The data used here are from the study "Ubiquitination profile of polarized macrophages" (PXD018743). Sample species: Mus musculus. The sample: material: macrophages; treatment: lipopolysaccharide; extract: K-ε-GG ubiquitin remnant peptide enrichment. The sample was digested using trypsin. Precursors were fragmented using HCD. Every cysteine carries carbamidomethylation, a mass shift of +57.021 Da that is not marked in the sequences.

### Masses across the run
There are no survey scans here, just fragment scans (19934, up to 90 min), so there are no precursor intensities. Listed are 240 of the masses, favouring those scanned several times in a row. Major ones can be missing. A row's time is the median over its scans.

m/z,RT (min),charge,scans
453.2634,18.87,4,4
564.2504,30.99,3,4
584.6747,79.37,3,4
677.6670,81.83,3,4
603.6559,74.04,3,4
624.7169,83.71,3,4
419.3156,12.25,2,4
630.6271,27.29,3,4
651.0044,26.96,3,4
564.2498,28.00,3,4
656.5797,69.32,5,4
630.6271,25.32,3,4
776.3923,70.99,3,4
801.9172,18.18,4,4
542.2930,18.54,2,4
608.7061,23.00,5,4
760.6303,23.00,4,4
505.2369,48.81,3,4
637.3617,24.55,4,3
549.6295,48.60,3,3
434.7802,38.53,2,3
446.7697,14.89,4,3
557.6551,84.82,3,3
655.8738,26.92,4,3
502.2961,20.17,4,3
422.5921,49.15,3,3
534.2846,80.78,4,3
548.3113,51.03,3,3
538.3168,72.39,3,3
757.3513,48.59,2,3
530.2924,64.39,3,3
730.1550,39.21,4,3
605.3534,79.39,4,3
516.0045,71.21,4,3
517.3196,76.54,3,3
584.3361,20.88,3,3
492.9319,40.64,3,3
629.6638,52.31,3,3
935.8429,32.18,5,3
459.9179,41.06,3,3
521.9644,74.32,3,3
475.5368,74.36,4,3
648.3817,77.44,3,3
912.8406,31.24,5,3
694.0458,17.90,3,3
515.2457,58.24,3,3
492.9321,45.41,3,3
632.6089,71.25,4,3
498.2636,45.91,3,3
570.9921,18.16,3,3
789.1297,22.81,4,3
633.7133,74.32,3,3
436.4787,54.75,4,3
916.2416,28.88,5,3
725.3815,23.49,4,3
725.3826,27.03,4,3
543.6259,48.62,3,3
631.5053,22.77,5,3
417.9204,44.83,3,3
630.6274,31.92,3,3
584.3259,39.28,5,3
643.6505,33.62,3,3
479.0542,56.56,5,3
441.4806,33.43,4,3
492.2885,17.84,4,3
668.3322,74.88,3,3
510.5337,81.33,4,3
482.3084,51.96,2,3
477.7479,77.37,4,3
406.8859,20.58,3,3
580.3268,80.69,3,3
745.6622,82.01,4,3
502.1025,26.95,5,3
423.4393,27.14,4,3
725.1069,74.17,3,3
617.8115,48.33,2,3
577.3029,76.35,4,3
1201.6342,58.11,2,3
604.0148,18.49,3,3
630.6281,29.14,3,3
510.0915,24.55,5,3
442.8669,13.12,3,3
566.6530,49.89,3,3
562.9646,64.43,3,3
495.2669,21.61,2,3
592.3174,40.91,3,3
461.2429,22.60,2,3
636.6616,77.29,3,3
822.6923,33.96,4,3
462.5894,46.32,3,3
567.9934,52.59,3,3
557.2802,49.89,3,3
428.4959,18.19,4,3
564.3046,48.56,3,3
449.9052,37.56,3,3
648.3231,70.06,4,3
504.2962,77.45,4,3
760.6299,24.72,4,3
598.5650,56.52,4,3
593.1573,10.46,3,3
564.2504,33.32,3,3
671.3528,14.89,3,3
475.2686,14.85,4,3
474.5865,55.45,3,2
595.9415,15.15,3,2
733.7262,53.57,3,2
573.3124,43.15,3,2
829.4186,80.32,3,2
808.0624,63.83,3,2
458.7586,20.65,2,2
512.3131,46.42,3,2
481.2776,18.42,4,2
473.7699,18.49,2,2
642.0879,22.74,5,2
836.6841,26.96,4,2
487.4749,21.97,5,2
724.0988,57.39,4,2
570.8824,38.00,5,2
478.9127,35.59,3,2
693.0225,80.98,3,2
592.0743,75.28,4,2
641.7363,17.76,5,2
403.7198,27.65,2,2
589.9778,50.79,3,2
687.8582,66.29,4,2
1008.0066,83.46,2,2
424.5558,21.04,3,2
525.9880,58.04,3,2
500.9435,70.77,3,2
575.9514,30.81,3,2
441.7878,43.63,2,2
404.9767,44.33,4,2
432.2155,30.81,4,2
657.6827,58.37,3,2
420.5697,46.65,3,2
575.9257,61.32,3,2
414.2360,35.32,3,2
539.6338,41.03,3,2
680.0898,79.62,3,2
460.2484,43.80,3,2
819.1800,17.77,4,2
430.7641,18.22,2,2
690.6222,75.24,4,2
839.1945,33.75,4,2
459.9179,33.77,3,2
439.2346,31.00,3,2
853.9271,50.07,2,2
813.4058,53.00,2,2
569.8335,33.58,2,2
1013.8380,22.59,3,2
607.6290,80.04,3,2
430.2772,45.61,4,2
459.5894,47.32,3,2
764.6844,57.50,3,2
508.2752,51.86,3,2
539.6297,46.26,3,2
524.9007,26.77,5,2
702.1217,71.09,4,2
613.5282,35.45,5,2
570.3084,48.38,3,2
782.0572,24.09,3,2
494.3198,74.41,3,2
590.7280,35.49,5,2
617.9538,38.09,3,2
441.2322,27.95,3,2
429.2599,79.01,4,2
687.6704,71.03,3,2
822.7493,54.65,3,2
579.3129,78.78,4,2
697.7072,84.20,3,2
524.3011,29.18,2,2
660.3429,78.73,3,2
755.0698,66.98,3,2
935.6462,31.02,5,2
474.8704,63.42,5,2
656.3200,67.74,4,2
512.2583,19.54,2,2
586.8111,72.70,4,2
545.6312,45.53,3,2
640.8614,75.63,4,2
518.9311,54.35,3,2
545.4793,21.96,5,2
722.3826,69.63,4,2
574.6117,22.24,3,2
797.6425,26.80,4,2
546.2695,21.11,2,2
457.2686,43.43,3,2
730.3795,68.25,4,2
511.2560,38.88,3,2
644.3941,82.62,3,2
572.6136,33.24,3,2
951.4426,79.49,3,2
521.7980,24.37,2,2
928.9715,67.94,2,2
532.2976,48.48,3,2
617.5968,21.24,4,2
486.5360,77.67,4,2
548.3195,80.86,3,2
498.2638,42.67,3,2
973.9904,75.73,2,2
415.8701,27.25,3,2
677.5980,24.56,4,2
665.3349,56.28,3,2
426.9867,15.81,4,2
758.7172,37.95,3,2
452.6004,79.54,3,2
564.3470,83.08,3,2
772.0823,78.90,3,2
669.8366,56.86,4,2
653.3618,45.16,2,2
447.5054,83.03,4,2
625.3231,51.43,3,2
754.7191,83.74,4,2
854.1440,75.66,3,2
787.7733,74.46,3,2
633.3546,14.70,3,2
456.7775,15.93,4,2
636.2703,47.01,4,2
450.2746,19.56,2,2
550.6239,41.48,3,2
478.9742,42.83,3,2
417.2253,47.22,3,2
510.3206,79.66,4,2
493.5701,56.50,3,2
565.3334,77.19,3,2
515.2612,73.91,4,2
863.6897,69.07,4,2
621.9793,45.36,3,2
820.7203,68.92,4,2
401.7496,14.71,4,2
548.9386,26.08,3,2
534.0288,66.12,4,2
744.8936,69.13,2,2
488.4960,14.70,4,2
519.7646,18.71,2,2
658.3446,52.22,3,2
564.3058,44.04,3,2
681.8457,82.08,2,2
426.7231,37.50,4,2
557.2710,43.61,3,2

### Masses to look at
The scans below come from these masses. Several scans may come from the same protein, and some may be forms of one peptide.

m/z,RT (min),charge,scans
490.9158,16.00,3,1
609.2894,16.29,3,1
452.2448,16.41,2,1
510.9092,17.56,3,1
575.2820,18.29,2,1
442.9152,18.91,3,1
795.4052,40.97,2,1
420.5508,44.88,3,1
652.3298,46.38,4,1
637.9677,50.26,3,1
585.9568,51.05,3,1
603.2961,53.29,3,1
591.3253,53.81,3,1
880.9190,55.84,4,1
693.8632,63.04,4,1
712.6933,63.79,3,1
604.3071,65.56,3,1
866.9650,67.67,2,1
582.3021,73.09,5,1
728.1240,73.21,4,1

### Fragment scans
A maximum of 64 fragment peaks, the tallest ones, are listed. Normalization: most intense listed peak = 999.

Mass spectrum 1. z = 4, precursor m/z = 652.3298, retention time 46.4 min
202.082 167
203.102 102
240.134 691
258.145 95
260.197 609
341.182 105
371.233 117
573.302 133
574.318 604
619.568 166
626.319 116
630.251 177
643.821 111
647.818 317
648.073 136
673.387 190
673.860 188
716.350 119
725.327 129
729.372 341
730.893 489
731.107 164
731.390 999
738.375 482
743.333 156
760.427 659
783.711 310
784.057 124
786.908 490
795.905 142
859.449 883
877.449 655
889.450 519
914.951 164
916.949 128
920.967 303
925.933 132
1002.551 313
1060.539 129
Labelled peaks: {"260.197": "y2", "574.318": "y5", "673.387": "y6", "760.427": "y7", "889.450": "y8", "1002.551": "y9", "673.860": "y12++", "738.375": "y13++", "859.449": "y14++", "573.302": "y14+++", "783.711": "y19+++", "258.145": "b2", "716.350": "b17+++", "371.233": "y3-H2O", "729.372": "y13-H2O++", "240.134": "b2-H2O", "341.182": "b3-H2O", "630.251": "b5-H2O", "743.333": "b6-H2O", "914.951": "b14-H2O++", "647.818": "parent-H2O++++", "648.073": "parent-NH3++++"}
Hits:
* EKTECLQK[GG]ESEKLESVNAELK: 98%
Protein: Cyclic AMP-dependent transcription factor ATF-3 (Atf3, Q60765)

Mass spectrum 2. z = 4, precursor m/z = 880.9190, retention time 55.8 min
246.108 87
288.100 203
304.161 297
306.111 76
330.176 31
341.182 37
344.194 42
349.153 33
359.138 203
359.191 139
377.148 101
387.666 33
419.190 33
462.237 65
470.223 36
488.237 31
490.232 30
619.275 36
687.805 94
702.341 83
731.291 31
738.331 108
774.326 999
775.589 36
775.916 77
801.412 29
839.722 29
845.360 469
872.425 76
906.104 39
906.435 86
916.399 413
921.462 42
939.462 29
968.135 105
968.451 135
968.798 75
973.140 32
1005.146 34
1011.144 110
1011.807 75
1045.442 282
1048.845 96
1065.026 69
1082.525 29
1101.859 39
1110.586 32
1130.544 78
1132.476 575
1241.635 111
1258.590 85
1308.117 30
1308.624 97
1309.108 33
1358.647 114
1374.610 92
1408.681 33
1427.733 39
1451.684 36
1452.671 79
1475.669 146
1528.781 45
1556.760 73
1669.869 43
Labelled peaks: {"304.161": "y2", "419.190": "y3", "774.326": "y6", "387.666": "y6++", "845.360": "y7", "916.399": "y8", "1045.442": "y9", "1132.476": "y10", "1374.610": "y11", "687.805": "y11++", "1475.669": "y12", "738.331": "y12++", "1258.590": "y21++", "1308.117": "y22++", "872.425": "y22+++", "1358.647": "y23++", "906.104": "y23+++", "1451.684": "y25++", "968.135": "y25+++", "1011.144": "y26+++", "1048.845": "y27+++", "1130.544": "y30+++", "306.111": "b3", "377.148": "b4", "490.232": "b5", "619.275": "b6", "906.435": "b9", "288.100": "b3-H2O", "359.138": "b4-H2O", "921.462": "b17-H2O++", "1065.026": "b20-H2O++", "349.153": "a4", "462.237": "a5", "246.108": "internal SSA", "330.176": "internal K[GG]S", "344.194": "internal TK[GG]", "359.191": "internal SSAL"}
Hits:
* MSSALESVTVNNRPLEMSVTK[GG]SEAAPEEDER: 99%
Protein: Cyclic AMP-dependent transcription factor ATF-3 (Atf3, Q60765)

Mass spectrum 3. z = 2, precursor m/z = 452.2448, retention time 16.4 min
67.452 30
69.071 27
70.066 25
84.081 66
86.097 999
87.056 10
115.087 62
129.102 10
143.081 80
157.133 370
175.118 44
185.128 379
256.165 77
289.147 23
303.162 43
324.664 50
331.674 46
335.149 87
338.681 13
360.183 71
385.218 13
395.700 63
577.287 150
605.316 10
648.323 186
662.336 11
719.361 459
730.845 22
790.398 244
Labelled peaks: {"175.118": "y1", "335.149": "y2", "577.287": "y3", "648.323": "y4", "324.664": "y4++", "719.361": "y5", "360.183": "y5++", "790.398": "y6", "395.700": "y6++", "185.128": "b2", "256.165": "b3", "157.133": "a2", "115.087": "internal AA-CO", "143.081": "internal AA", "385.218": "internal AAK[GG]", "86.097": "immonium L/I"}
Hits:
* IAAAK[GG]CR: 98%
Protein: Cyclic AMP-dependent transcription factor ATF-3 (Atf3, Q60765) (or a close relative)

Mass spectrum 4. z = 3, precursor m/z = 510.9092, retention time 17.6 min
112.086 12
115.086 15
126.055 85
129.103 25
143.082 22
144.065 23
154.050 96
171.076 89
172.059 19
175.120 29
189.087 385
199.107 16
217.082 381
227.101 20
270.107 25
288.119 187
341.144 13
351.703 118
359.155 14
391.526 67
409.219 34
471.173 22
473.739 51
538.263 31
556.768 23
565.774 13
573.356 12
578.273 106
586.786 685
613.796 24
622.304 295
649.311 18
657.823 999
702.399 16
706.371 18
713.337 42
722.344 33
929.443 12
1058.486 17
Labelled peaks: {"175.120": "y1", "573.356": "y3", "702.399": "y4", "351.703": "y4++", "409.219": "y5++", "473.739": "y6++", "538.263": "y7++", "586.786": "y8++", "622.304": "y9++", "657.823": "y10++", "722.344": "y11++", "217.082": "b2", "288.119": "b3", "359.155": "b4", "929.443": "y6-NH3", "1058.486": "y7-NH3", "578.273": "y8-NH3++", "613.796": "y9-NH3++", "649.311": "y10-NH3++", "713.337": "y11-H2O++", "270.107": "b3-H2O", "341.144": "b4-H2O", "189.087": "a2", "115.086": "internal AA-CO", "143.082": "internal AA", "199.107": "internal PE-CO", "227.101": "internal PE", "471.173": "internal PEED", "112.086": "immonium R-NH3"}
Hits:
* SEAAPEEDERK[GG]R: 99%
Protein: Cyclic AMP-dependent transcription factor ATF-3 (Atf3, Q60765)

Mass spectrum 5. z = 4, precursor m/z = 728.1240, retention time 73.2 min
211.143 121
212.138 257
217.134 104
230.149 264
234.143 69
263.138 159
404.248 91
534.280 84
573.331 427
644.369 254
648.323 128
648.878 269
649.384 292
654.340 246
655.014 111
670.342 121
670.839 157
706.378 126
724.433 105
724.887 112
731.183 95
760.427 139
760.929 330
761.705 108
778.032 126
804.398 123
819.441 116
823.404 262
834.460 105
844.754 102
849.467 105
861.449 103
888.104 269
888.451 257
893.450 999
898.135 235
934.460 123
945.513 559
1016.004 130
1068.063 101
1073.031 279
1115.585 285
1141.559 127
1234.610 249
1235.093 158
Labelled peaks: {"234.143": "y2", "404.248": "y4", "1115.585": "y10", "804.398": "y14++", "1016.004": "y17++", "1073.031": "y18++", "1141.559": "y19++", "1234.610": "y20++", "823.404": "y20+++", "893.450": "y22+++", "670.342": "y22++++", "230.149": "b2", "655.014": "b16+++", "212.138": "b2-H2O", "888.451": "b14-NH3++", "534.280": "internal PLWH", "648.323": "internal PLWHN"}
Hits:
* TKPLWHNYFLCGFKGIQEHFGLSK at M+2: 90%
Protein: N-acetylgalactosamine kinase (Galk2, Q68FH4)

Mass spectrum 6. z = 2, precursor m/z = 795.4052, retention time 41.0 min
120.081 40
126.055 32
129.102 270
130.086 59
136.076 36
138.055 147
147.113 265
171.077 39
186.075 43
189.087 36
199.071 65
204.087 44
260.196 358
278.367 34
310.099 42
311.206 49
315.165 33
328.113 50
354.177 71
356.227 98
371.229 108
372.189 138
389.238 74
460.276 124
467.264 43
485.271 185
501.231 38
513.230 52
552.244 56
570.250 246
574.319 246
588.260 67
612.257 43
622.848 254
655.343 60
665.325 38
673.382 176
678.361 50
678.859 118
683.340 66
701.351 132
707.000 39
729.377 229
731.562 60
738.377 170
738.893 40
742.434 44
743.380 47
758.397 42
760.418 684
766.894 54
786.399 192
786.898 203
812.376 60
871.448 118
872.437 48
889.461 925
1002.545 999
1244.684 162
Compared with scan 1, the neutral mass is about 1016.49 Da lighter. The peaks in common include that scan's y2, y5, y6, y7, y8 and y9.
Labelled peaks: {"147.113": "y1", "260.196": "y2", "389.238": "y3", "460.276": "y4", "574.319": "y5", "673.382": "y6", "760.418": "y7", "889.461": "y8", "1002.545": "y9", "1244.684": "y10", "622.848": "y10++", "588.260": "b4", "701.351": "b5", "129.102": "y1-H2O", "130.086": "y1-NH3", "371.229": "y3-H2O", "871.448": "y8-H2O", "872.437": "y8-NH3", "678.361": "y11-H2O++", "678.859": "y11-NH3++", "199.071": "b2-H2O", "328.113": "b3-H2O", "570.250": "b4-H2O", "683.340": "b5-H2O", "812.376": "b6-H2O", "189.087": "a2", "786.399": "parent-H2O++", "786.898": "parent-NH3++", "354.177": "internal EK[GG]-H2O", "356.227": "internal K[GG]L", "372.189": "internal EK[GG]", "467.264": "internal EK[GG]L-H2O", "485.271": "internal EK[GG]L"}
Hits:
* ESEK[GG]LESVNAELK: 99%
Protein: Cyclic AMP-dependent transcription factor ATF-3 (Atf3, Q60765)

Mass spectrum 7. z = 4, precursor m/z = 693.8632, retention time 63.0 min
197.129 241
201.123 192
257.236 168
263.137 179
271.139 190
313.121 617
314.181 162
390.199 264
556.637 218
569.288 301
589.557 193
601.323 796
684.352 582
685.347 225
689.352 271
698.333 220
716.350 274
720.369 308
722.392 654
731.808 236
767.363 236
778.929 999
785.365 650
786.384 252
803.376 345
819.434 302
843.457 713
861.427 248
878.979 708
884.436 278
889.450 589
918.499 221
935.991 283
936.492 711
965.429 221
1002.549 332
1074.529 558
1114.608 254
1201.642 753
Labelled peaks: {"390.199": "y3", "889.450": "y7", "1002.549": "y8", "1201.642": "y10", "601.323": "y10++", "722.392": "y11++", "778.929": "y12++", "843.457": "y13++", "878.979": "y14++", "935.991": "y15++", "716.350": "b6", "803.376": "b7", "786.384": "b13++", "569.288": "b5-H2O", "698.333": "b6-H2O", "785.365": "b7-H2O", "884.436": "b8-H2O", "689.352": "parent-H2O++++", "314.181": "internal K[GG]A"}
Hits:
* ESEKLESVNAELK[GG]AQIEELKNEK: 99%
Protein: Cyclic AMP-dependent transcription factor ATF-3 (Atf3, Q60765)

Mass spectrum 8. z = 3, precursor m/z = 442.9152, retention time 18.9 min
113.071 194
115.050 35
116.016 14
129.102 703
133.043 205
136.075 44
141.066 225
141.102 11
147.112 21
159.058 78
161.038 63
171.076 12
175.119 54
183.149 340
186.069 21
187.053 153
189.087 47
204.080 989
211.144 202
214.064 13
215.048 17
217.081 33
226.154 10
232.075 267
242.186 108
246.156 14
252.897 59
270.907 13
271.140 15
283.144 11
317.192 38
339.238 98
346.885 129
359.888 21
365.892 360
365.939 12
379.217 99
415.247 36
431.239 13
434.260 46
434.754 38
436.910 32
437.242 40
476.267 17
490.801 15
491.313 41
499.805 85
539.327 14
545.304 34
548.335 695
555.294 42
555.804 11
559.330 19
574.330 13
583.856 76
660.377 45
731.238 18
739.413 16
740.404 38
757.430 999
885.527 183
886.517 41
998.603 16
Labelled peaks: {"175.119": "y1", "246.156": "y2", "317.192": "y3", "559.330": "y4", "660.377": "y5", "757.430": "y6", "379.217": "y6++", "885.527": "y7", "998.603": "y8", "499.805": "y8++", "548.335": "y9++", "365.892": "y9+++", "583.856": "y10++", "232.075": "b2", "739.413": "y6-H2O", "740.404": "y6-NH3", "434.260": "y7-H2O++", "434.754": "y7-NH3++", "490.801": "y8-H2O++", "539.327": "y9-H2O++", "214.064": "b2-H2O", "133.043": "a1", "204.080": "a2", "436.910": "parent-H2O+++", "437.242": "parent-NH3+++", "183.149": "internal PL-CO", "211.144": "internal PL", "226.154": "internal KP", "242.186": "internal LK", "339.238": "internal PLK"}
Hits:
* CAPLKPTK[GG]AAR: 99%
Protein: Insulin-like growth factor 1 (Igf1, P05017)

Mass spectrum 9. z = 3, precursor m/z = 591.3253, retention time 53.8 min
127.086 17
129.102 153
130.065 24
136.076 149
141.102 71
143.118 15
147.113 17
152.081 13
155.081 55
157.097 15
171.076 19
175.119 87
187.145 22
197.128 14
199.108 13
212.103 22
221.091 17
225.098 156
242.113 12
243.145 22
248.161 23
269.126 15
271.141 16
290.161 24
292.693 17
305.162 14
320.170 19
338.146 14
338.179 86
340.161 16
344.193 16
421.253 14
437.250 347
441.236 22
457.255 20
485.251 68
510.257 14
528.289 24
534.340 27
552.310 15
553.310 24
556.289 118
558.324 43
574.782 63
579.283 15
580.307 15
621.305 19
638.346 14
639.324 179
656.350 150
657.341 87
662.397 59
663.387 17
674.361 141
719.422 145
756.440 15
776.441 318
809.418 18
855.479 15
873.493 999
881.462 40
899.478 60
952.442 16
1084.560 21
Labelled peaks: {"175.119": "y1", "421.253": "y3", "534.340": "y4", "662.397": "y6", "719.422": "y7", "776.441": "y8", "873.493": "y9", "437.250": "y9++", "558.324": "y10++", "225.098": "b2", "338.179": "b3", "485.251": "b4", "556.289": "b5", "657.341": "b6", "899.478": "b7", "305.162": "y2-NH3", "320.170": "b3-H2O", "639.324": "b6-H2O", "881.462": "b7-H2O", "441.236": "b7-H2O++", "457.255": "a4", "528.289": "a5", "127.086": "internal PG-CO", "155.081": "internal PG", "212.103": "internal PGG", "269.126": "internal PGGG", "340.161": "internal PGGGA", "344.193": "internal TK[GG]"}
Hits:
* HSLFATK[GG]PGGGALVFR: 99%
Protein: N-acetylgalactosamine kinase (Galk2, Q68FH4)

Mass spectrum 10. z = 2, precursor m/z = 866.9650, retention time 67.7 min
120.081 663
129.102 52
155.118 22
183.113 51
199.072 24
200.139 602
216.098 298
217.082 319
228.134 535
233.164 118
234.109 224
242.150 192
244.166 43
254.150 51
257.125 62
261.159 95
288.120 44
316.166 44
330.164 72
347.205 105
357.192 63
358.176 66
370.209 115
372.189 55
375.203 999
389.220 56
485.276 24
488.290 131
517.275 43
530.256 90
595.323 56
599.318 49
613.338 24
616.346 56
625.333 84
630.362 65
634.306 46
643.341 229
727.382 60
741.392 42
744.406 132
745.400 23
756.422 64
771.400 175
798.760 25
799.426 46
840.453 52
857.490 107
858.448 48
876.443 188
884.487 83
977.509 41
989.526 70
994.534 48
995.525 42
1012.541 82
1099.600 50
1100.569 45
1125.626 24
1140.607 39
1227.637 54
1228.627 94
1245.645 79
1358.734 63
Labelled peaks: {"234.109": "y2", "634.306": "y6", "876.443": "y7", "989.526": "y8", "1245.645": "y10", "1358.734": "y11", "228.134": "b2", "375.203": "b3", "488.290": "b4", "616.346": "b5", "744.406": "b6", "857.490": "b7", "216.098": "y2-H2O", "217.082": "y2-NH3", "330.164": "y3-NH3", "1100.569": "y9-NH3", "1227.637": "y10-H2O", "1228.627": "y10-NH3", "357.192": "b3-H2O", "358.176": "b3-NH3", "599.318": "b5-NH3", "727.382": "b6-NH3", "200.139": "a2", "347.205": "a3", "858.448": "parent-NH3++", "233.164": "internal LF-CO", "242.150": "internal IQ", "257.125": "internal QQ", "261.159": "internal LF", "288.120": "internal EGT", "370.209": "internal IQQ", "372.189": "internal K[GG]E", "389.220": "internal FIQ", "485.276": "internal IK[GG]E", "517.275": "internal FIQQ", "530.256": "internal K[GG]EGT", "120.081": "immonium F"}
Hits:
* NLFIQQIK[GG]EGTLQS: 99%
Protein: Cyclic AMP-dependent transcription factor ATF-3 (Atf3, Q60765)

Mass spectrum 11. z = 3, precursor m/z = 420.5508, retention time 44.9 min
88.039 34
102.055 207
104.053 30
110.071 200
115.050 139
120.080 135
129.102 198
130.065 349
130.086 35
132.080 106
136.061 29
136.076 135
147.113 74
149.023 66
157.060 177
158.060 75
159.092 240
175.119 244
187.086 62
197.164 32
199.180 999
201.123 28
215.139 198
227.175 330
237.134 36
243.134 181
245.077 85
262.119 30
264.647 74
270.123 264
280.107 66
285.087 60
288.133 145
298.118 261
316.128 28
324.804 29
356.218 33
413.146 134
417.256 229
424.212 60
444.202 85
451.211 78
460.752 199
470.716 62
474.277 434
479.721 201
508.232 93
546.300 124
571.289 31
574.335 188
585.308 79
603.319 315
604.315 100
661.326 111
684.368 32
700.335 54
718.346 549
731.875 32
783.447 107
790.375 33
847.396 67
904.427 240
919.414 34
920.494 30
Labelled peaks: {"175.119": "y1", "417.256": "y2", "474.277": "y3", "603.319": "y4", "718.346": "y5", "904.427": "y6", "227.175": "b2", "356.218": "b3", "585.308": "y4-H2O", "700.335": "y5-H2O", "444.202": "y6-NH3++", "508.232": "y7-H2O++", "199.180": "a2", "215.139": "internal LE-CO", "243.134": "internal LE", "245.077": "internal DE", "288.133": "internal EW-CO", "298.118": "internal EW-H2O", "316.128": "internal EW", "88.039": "immonium D", "102.055": "immonium E", "159.092": "immonium W"}
Hits:
* LLEWDEGK[GG]R: 99%
Protein: Fibronectin type III domain-containing protein 3B (Fndc3b, Q6NWW9)

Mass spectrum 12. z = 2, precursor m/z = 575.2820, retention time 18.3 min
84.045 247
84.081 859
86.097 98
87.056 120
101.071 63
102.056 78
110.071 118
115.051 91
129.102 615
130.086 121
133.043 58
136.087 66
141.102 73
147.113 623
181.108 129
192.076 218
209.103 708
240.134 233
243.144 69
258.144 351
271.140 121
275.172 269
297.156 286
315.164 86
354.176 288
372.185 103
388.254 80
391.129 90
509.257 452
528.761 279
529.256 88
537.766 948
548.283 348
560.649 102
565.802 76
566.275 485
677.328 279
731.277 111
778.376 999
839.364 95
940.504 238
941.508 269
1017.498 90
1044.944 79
Labelled peaks: {"147.113": "y1", "275.172": "y2", "388.254": "y3", "548.283": "y4", "677.328": "y5", "778.376": "y6", "372.185": "b2", "129.102": "y1-H2O", "130.086": "y1-NH3", "258.144": "y2-NH3", "354.176": "b2-H2O", "102.056": "a1", "566.275": "parent-H2O++", "391.129": "internal TEC", "84.045": "immonium E-H2O", "84.081": "immonium K-NH3", "86.097": "immonium L/I", "101.071": "immonium Q", "133.043": "immonium C(cam)"}
Hits:
* EK[GG]TECLQK: 99%
Protein: Cyclic AMP-dependent transcription factor ATF-3 (Atf3, Q60765)

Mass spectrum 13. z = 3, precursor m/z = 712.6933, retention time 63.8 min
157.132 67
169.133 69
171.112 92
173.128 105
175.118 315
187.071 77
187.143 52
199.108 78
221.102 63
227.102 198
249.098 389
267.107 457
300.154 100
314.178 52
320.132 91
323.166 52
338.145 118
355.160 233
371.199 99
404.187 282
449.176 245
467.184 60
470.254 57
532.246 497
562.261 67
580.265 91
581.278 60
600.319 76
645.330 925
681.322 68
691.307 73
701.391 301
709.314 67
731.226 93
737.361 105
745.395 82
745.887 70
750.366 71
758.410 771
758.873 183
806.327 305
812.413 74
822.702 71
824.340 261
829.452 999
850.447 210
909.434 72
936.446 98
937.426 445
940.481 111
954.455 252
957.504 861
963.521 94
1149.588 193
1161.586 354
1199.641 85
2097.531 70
Labelled peaks: {"175.118": "y1", "404.187": "y3", "532.246": "y4", "645.330": "y5", "323.166": "y5++", "758.410": "y6", "829.452": "y7", "957.504": "y8", "1199.641": "y9", "600.319": "y9++", "267.107": "b2", "338.145": "b3", "467.184": "b4", "580.265": "b5", "709.314": "b6", "355.160": "b6++", "824.340": "b7", "937.426": "b8", "371.199": "y6-NH3++", "812.413": "y7-NH3", "940.481": "y8-NH3", "470.254": "y8-H2O++", "249.098": "b2-H2O", "320.132": "b3-H2O", "449.176": "b4-H2O", "562.261": "b5-H2O", "691.307": "b6-H2O", "806.327": "b7-H2O", "581.278": "b9-H2O++", "681.322": "b11-NH3++", "737.361": "b12-H2O++"}
Hits:
* EHAELEDLK[GG]QALLQNDR: 99%
Protein: Inositol 1,4,5-triphosphate receptor associated 2 (Irag2, Q60664)

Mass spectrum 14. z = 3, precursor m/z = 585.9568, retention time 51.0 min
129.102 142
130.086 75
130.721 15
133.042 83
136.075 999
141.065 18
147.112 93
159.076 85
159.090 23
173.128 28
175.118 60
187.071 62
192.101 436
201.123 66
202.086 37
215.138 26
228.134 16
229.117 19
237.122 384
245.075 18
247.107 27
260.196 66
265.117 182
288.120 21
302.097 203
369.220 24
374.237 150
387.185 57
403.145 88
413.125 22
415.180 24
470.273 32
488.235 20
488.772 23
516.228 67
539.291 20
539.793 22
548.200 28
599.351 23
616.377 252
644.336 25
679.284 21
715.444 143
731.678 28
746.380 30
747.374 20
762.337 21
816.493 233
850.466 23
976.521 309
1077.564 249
Labelled peaks: {"147.112": "y1", "260.196": "y2", "374.237": "y3", "616.377": "y4", "715.444": "y5", "816.493": "y6", "976.521": "y7", "488.772": "y7++", "1077.564": "y8", "539.291": "y8++", "746.380": "y12++", "265.117": "b2", "679.284": "b6", "129.102": "y1-H2O", "130.086": "y1-NH3", "599.351": "y4-NH3", "644.336": "y10-H2O++", "247.107": "b2-H2O", "548.200": "b5-H2O", "762.337": "b7-H2O", "237.122": "a2", "141.065": "internal TG-H2O", "159.076": "internal TG", "173.128": "internal TV-CO", "187.071": "internal GE", "201.123": "internal TV", "215.138": "internal LT", "228.134": "internal NL", "229.117": "internal DL", "245.075": "internal ED", "288.120": "internal TGE", "302.097": "internal GED", "403.145": "internal TGED", "415.180": "internal GEDL", "470.273": "internal K[GG]NL", "133.042": "immonium C(cam)", "136.075": "immonium Y", "539.793": "y8++ isotope"}
Hits:
* YTGEDLTCTVK[GG]NLK: 99%
Protein: Fibronectin type III domain-containing protein 3B (Fndc3b, Q6NWW9)

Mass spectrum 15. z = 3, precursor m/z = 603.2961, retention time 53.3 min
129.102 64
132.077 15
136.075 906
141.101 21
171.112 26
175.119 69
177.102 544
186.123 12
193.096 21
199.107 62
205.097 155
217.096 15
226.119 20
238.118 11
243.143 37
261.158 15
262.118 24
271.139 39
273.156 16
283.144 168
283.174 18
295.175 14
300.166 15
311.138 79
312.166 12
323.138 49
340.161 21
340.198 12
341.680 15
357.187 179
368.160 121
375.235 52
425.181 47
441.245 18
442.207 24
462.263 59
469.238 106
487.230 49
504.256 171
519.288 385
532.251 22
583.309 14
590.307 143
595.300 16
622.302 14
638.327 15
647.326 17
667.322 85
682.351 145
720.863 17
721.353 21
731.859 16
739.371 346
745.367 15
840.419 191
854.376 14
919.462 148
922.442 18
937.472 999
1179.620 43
Labelled peaks: {"175.119": "y1", "375.235": "y3", "462.263": "y4", "519.288": "y5", "682.351": "y6", "341.680": "y6++", "739.371": "y7", "840.419": "y8", "937.472": "y9", "469.238": "y9++", "590.307": "y10++", "647.326": "y11++", "720.863": "y12++", "205.097": "b2", "368.160": "b3", "919.462": "y9-H2O", "638.327": "y11-H2O++", "854.376": "b6-NH3", "177.102": "a2", "340.161": "a3", "171.112": "internal PT-CO", "199.107": "internal PT", "262.118": "internal FN", "283.144": "internal FY-CO", "311.138": "internal FY", "340.198": "internal K[GG]P", "357.187": "internal NK[GG]", "425.181": "internal YFN", "441.245": "internal K[GG]PT", "504.256": "internal FNK[GG]", "667.322": "internal YFNK[GG]", "136.075": "immonium Y"}
Hits:
* GFYFNK[GG]PTGYGSSIR: 99%
Protein: Insulin-like growth factor 1 (Igf1, P05017)

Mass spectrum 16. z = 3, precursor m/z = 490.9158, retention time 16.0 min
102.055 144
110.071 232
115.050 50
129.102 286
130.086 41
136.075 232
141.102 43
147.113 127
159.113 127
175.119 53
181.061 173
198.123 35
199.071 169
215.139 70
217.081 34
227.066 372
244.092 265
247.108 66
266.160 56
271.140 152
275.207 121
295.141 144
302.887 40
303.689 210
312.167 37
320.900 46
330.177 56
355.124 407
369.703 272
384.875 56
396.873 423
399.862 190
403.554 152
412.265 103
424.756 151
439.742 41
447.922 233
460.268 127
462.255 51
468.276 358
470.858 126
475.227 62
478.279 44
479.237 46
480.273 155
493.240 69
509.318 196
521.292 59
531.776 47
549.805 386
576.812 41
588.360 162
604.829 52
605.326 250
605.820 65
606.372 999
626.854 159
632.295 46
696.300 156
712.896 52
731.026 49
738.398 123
Labelled peaks: {"147.113": "y1", "275.207": "y2", "412.265": "y3", "509.318": "y4", "606.372": "y5", "303.689": "y5++", "424.756": "y6++", "468.276": "y7++", "549.805": "y8++", "129.102": "y1-H2O", "130.086": "y1-NH3", "198.123": "y3-NH3++", "604.829": "y9-H2O++", "605.326": "y9-NH3++", "227.066": "b2-H2O", "355.124": "b3-H2O", "102.055": "a1", "217.081": "a2", "244.092": "internal DQ", "266.160": "internal HK", "312.167": "internal SK[GG]-H2O", "330.177": "internal SK[GG]", "460.268": "internal PPHK", "475.227": "internal YSK[GG]-H2O", "493.240": "internal YSK[GG]", "110.071": "immonium H", "136.075": "immonium Y"}
Hits:
* EDQYSK[GG]PPHKK: 99%
Protein: Fibronectin type III domain-containing protein 3B (Fndc3b, Q6NWW9)

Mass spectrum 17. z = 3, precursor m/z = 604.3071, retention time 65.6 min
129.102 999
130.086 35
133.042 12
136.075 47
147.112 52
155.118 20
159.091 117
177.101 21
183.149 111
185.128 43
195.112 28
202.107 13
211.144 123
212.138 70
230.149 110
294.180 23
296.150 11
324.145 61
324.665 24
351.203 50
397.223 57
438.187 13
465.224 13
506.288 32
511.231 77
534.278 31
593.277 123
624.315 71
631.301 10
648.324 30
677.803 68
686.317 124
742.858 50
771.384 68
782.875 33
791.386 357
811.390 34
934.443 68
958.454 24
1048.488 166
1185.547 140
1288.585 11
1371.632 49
Labelled peaks: {"147.112": "y1", "294.180": "y2", "351.203": "y3", "511.231": "y4", "624.315": "y5", "771.384": "y6", "934.443": "y7", "1048.488": "y8", "1185.547": "y9", "593.277": "y9++", "1371.632": "y10", "686.317": "y10++", "742.858": "y11++", "791.386": "y12++", "230.149": "b2", "129.102": "y1-H2O", "130.086": "y1-NH3", "677.803": "y10-NH3++", "782.875": "y12-NH3++", "212.138": "b2-H2O", "183.149": "internal PL-CO", "211.144": "internal PL", "296.150": "internal WH-CO", "324.145": "internal WH", "397.223": "internal PLW", "438.187": "internal WHN", "534.278": "internal PLWH", "648.324": "internal PLWHN", "811.390": "internal PLWHNY", "133.042": "immonium C(cam)", "136.075": "immonium Y", "159.091": "immonium W"}
Hits:
* TKPLWHNYFLCGFK: 99%
Protein: N-acetylgalactosamine kinase (Galk2, Q68FH4)

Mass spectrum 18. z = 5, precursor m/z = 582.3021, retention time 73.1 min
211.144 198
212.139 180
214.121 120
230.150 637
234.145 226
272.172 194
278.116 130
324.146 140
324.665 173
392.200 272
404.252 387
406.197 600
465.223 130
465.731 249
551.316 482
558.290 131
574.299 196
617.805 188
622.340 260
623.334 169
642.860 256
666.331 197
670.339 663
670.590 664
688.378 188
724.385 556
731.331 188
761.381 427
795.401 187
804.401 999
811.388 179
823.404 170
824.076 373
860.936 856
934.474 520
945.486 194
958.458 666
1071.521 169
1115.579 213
Labelled peaks: {"234.145": "y2", "404.252": "y4", "551.316": "y5", "688.378": "y6", "945.486": "y8", "1115.579": "y10", "558.290": "y10++", "622.340": "y11++", "724.385": "y13++", "804.401": "y14++", "860.936": "y15++", "574.299": "y15+++", "934.474": "y16++", "623.334": "y16+++", "761.381": "y19+++", "823.404": "y20+++", "230.150": "b2", "795.401": "y14-H2O++", "212.139": "b2-H2O", "211.144": "internal PL", "278.116": "internal NY", "324.146": "internal WH", "811.388": "internal PLWHNY"}
Hits:
* TKPLWHNYFLCGFKGIQEHFGLSK: 99%
Protein: N-acetylgalactosamine kinase (Galk2, Q68FH4)

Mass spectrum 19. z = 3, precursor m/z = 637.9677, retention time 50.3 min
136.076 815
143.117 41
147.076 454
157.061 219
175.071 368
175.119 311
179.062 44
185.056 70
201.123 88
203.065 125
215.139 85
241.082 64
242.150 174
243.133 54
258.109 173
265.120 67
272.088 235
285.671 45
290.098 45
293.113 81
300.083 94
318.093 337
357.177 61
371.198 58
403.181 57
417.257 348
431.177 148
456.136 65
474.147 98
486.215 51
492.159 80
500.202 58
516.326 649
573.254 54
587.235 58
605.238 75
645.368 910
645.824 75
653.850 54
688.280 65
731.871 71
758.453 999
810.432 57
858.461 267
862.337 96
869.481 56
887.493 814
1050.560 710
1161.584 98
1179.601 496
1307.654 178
Labelled peaks: {"175.119": "y1", "417.257": "y2", "516.326": "y3", "645.368": "y4", "758.453": "y5", "887.493": "y6", "1050.560": "y7", "1179.601": "y8", "1307.654": "y9", "175.071": "b2", "290.098": "b3", "492.159": "b5", "605.238": "b6", "862.337": "b8", "869.481": "y6-H2O", "1161.584": "y8-H2O", "645.824": "y9-NH3++", "157.061": "b2-H2O", "272.088": "b3-H2O", "474.147": "b5-H2O", "587.235": "b6-H2O", "147.076": "a2", "185.056": "internal SD-H2O", "203.065": "internal SD", "215.139": "internal EL-CO", "242.150": "internal LQ", "243.133": "internal EL", "258.109": "internal QE", "265.120": "internal EY-CO", "293.113": "internal EY", "300.083": "internal DSD-H2O", "318.093": "internal DSD", "357.177": "internal DLQ", "431.177": "internal DSDL", "136.076": "immonium Y"}
Hits:
* SSDSDLQEYELEVK[GG]R: 99%
Protein: Fibronectin type III domain-containing protein 3B (Fndc3b, Q6NWW9)

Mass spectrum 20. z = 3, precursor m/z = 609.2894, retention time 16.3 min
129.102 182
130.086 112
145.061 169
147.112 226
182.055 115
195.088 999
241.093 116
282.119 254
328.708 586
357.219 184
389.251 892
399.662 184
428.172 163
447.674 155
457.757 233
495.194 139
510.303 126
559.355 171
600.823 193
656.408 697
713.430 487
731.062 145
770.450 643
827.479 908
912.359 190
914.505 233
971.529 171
Labelled peaks: {"147.112": "y1", "389.251": "y2", "559.355": "y4", "656.408": "y5", "328.708": "y5++", "713.430": "y6", "357.219": "y6++", "770.450": "y7", "827.479": "y8", "914.505": "y9", "457.757": "y9++", "971.529": "y10", "195.088": "b2", "282.119": "b3", "399.662": "b11++", "428.172": "b12++", "912.359": "b13", "129.102": "y1-H2O", "130.086": "y1-NH3", "447.674": "b13-H2O++", "145.061": "internal SG", "510.303": "internal PGIK[GG]"}
Hits:
* GHSGGSSGGGGGGSGGGPGIK[GG]K: 99%
Protein: Fibronectin type III domain-containing protein 3B (Fndc3b, Q6NWW9)

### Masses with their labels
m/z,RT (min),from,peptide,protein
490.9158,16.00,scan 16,EDQYSK[GG]PPHKK,Fndc3b
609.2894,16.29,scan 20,GHSGGSSGGGGGGSGGGPGIK[GG]K,Fndc3b
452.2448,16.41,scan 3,IAAAK[GG]CR,Atf3 (or a close relative)
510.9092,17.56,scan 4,SEAAPEEDERK[GG]R,Atf3
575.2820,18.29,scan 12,EK[GG]TECLQK,Atf3
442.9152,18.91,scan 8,CAPLKPTK[GG]AAR,Igf1
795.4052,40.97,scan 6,ESEK[GG]LESVNAELK,Atf3
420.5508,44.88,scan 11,LLEWDEGK[GG]R,Fndc3b
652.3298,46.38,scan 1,EKTECLQK[GG]ESEKLESVNAELK,Atf3
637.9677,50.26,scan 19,SSDSDLQEYELEVK[GG]R,Fndc3b
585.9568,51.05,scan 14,YTGEDLTCTVK[GG]NLK,Fndc3b
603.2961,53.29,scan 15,GFYFNK[GG]PTGYGSSIR,Igf1
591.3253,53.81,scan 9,HSLFATK[GG]PGGGALVFR,Galk2
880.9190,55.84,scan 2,MSSALESVTVNNRPLEMSVTK[GG]SEAAPEEDER,Atf3
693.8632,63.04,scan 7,ESEKLESVNAELK[GG]AQIEELKNEK,Atf3
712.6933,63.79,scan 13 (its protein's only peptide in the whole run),EHAELEDLK[GG]QALLQNDR,Irag2 (rests on one peptide)
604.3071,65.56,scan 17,TKPLWHNYFLCGFK,Galk2
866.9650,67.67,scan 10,NLFIQQIK[GG]EGTLQS,Atf3
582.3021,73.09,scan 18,TKPLWHNYFLCGFKGIQEHFGLSK,Galk2
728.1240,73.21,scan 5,TKPLWHNYFLCGFKGIQEHFGLSK at M+2,Galk2

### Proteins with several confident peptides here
- Scans 1, 2, 3, 4, 6, 7, 10 and 12: 8 peptides of Cyclic AMP-dependent transcription factor ATF-3 (Atf3, Q60765). These scans cover residues 58-90, 98-104, 109-139 and 168-181 of its 181 residues. 1 of the peptides could also come from a close relative.
- Scans 5, 9, 17 and 18: 3 peptides of N-acetylgalactosamine kinase (Galk2, Q68FH4). These scans cover residues 103-126 and 441-456 of its 458 residues.
- Scans 8 and 15: 2 peptides of Insulin-like growth factor 1 (Igf1, P05017). These scans cover residues 70-84 and 109-119 of its 153 residues.
- Scans 11, 14, 16, 19 and 20: 5 peptides of Fibronectin type III domain-containing protein 3B (Fndc3b, Q6NWW9). These scans cover residues 184-194, 228-249, 260-274, 416-424 and 529-542 of its 1207 residues.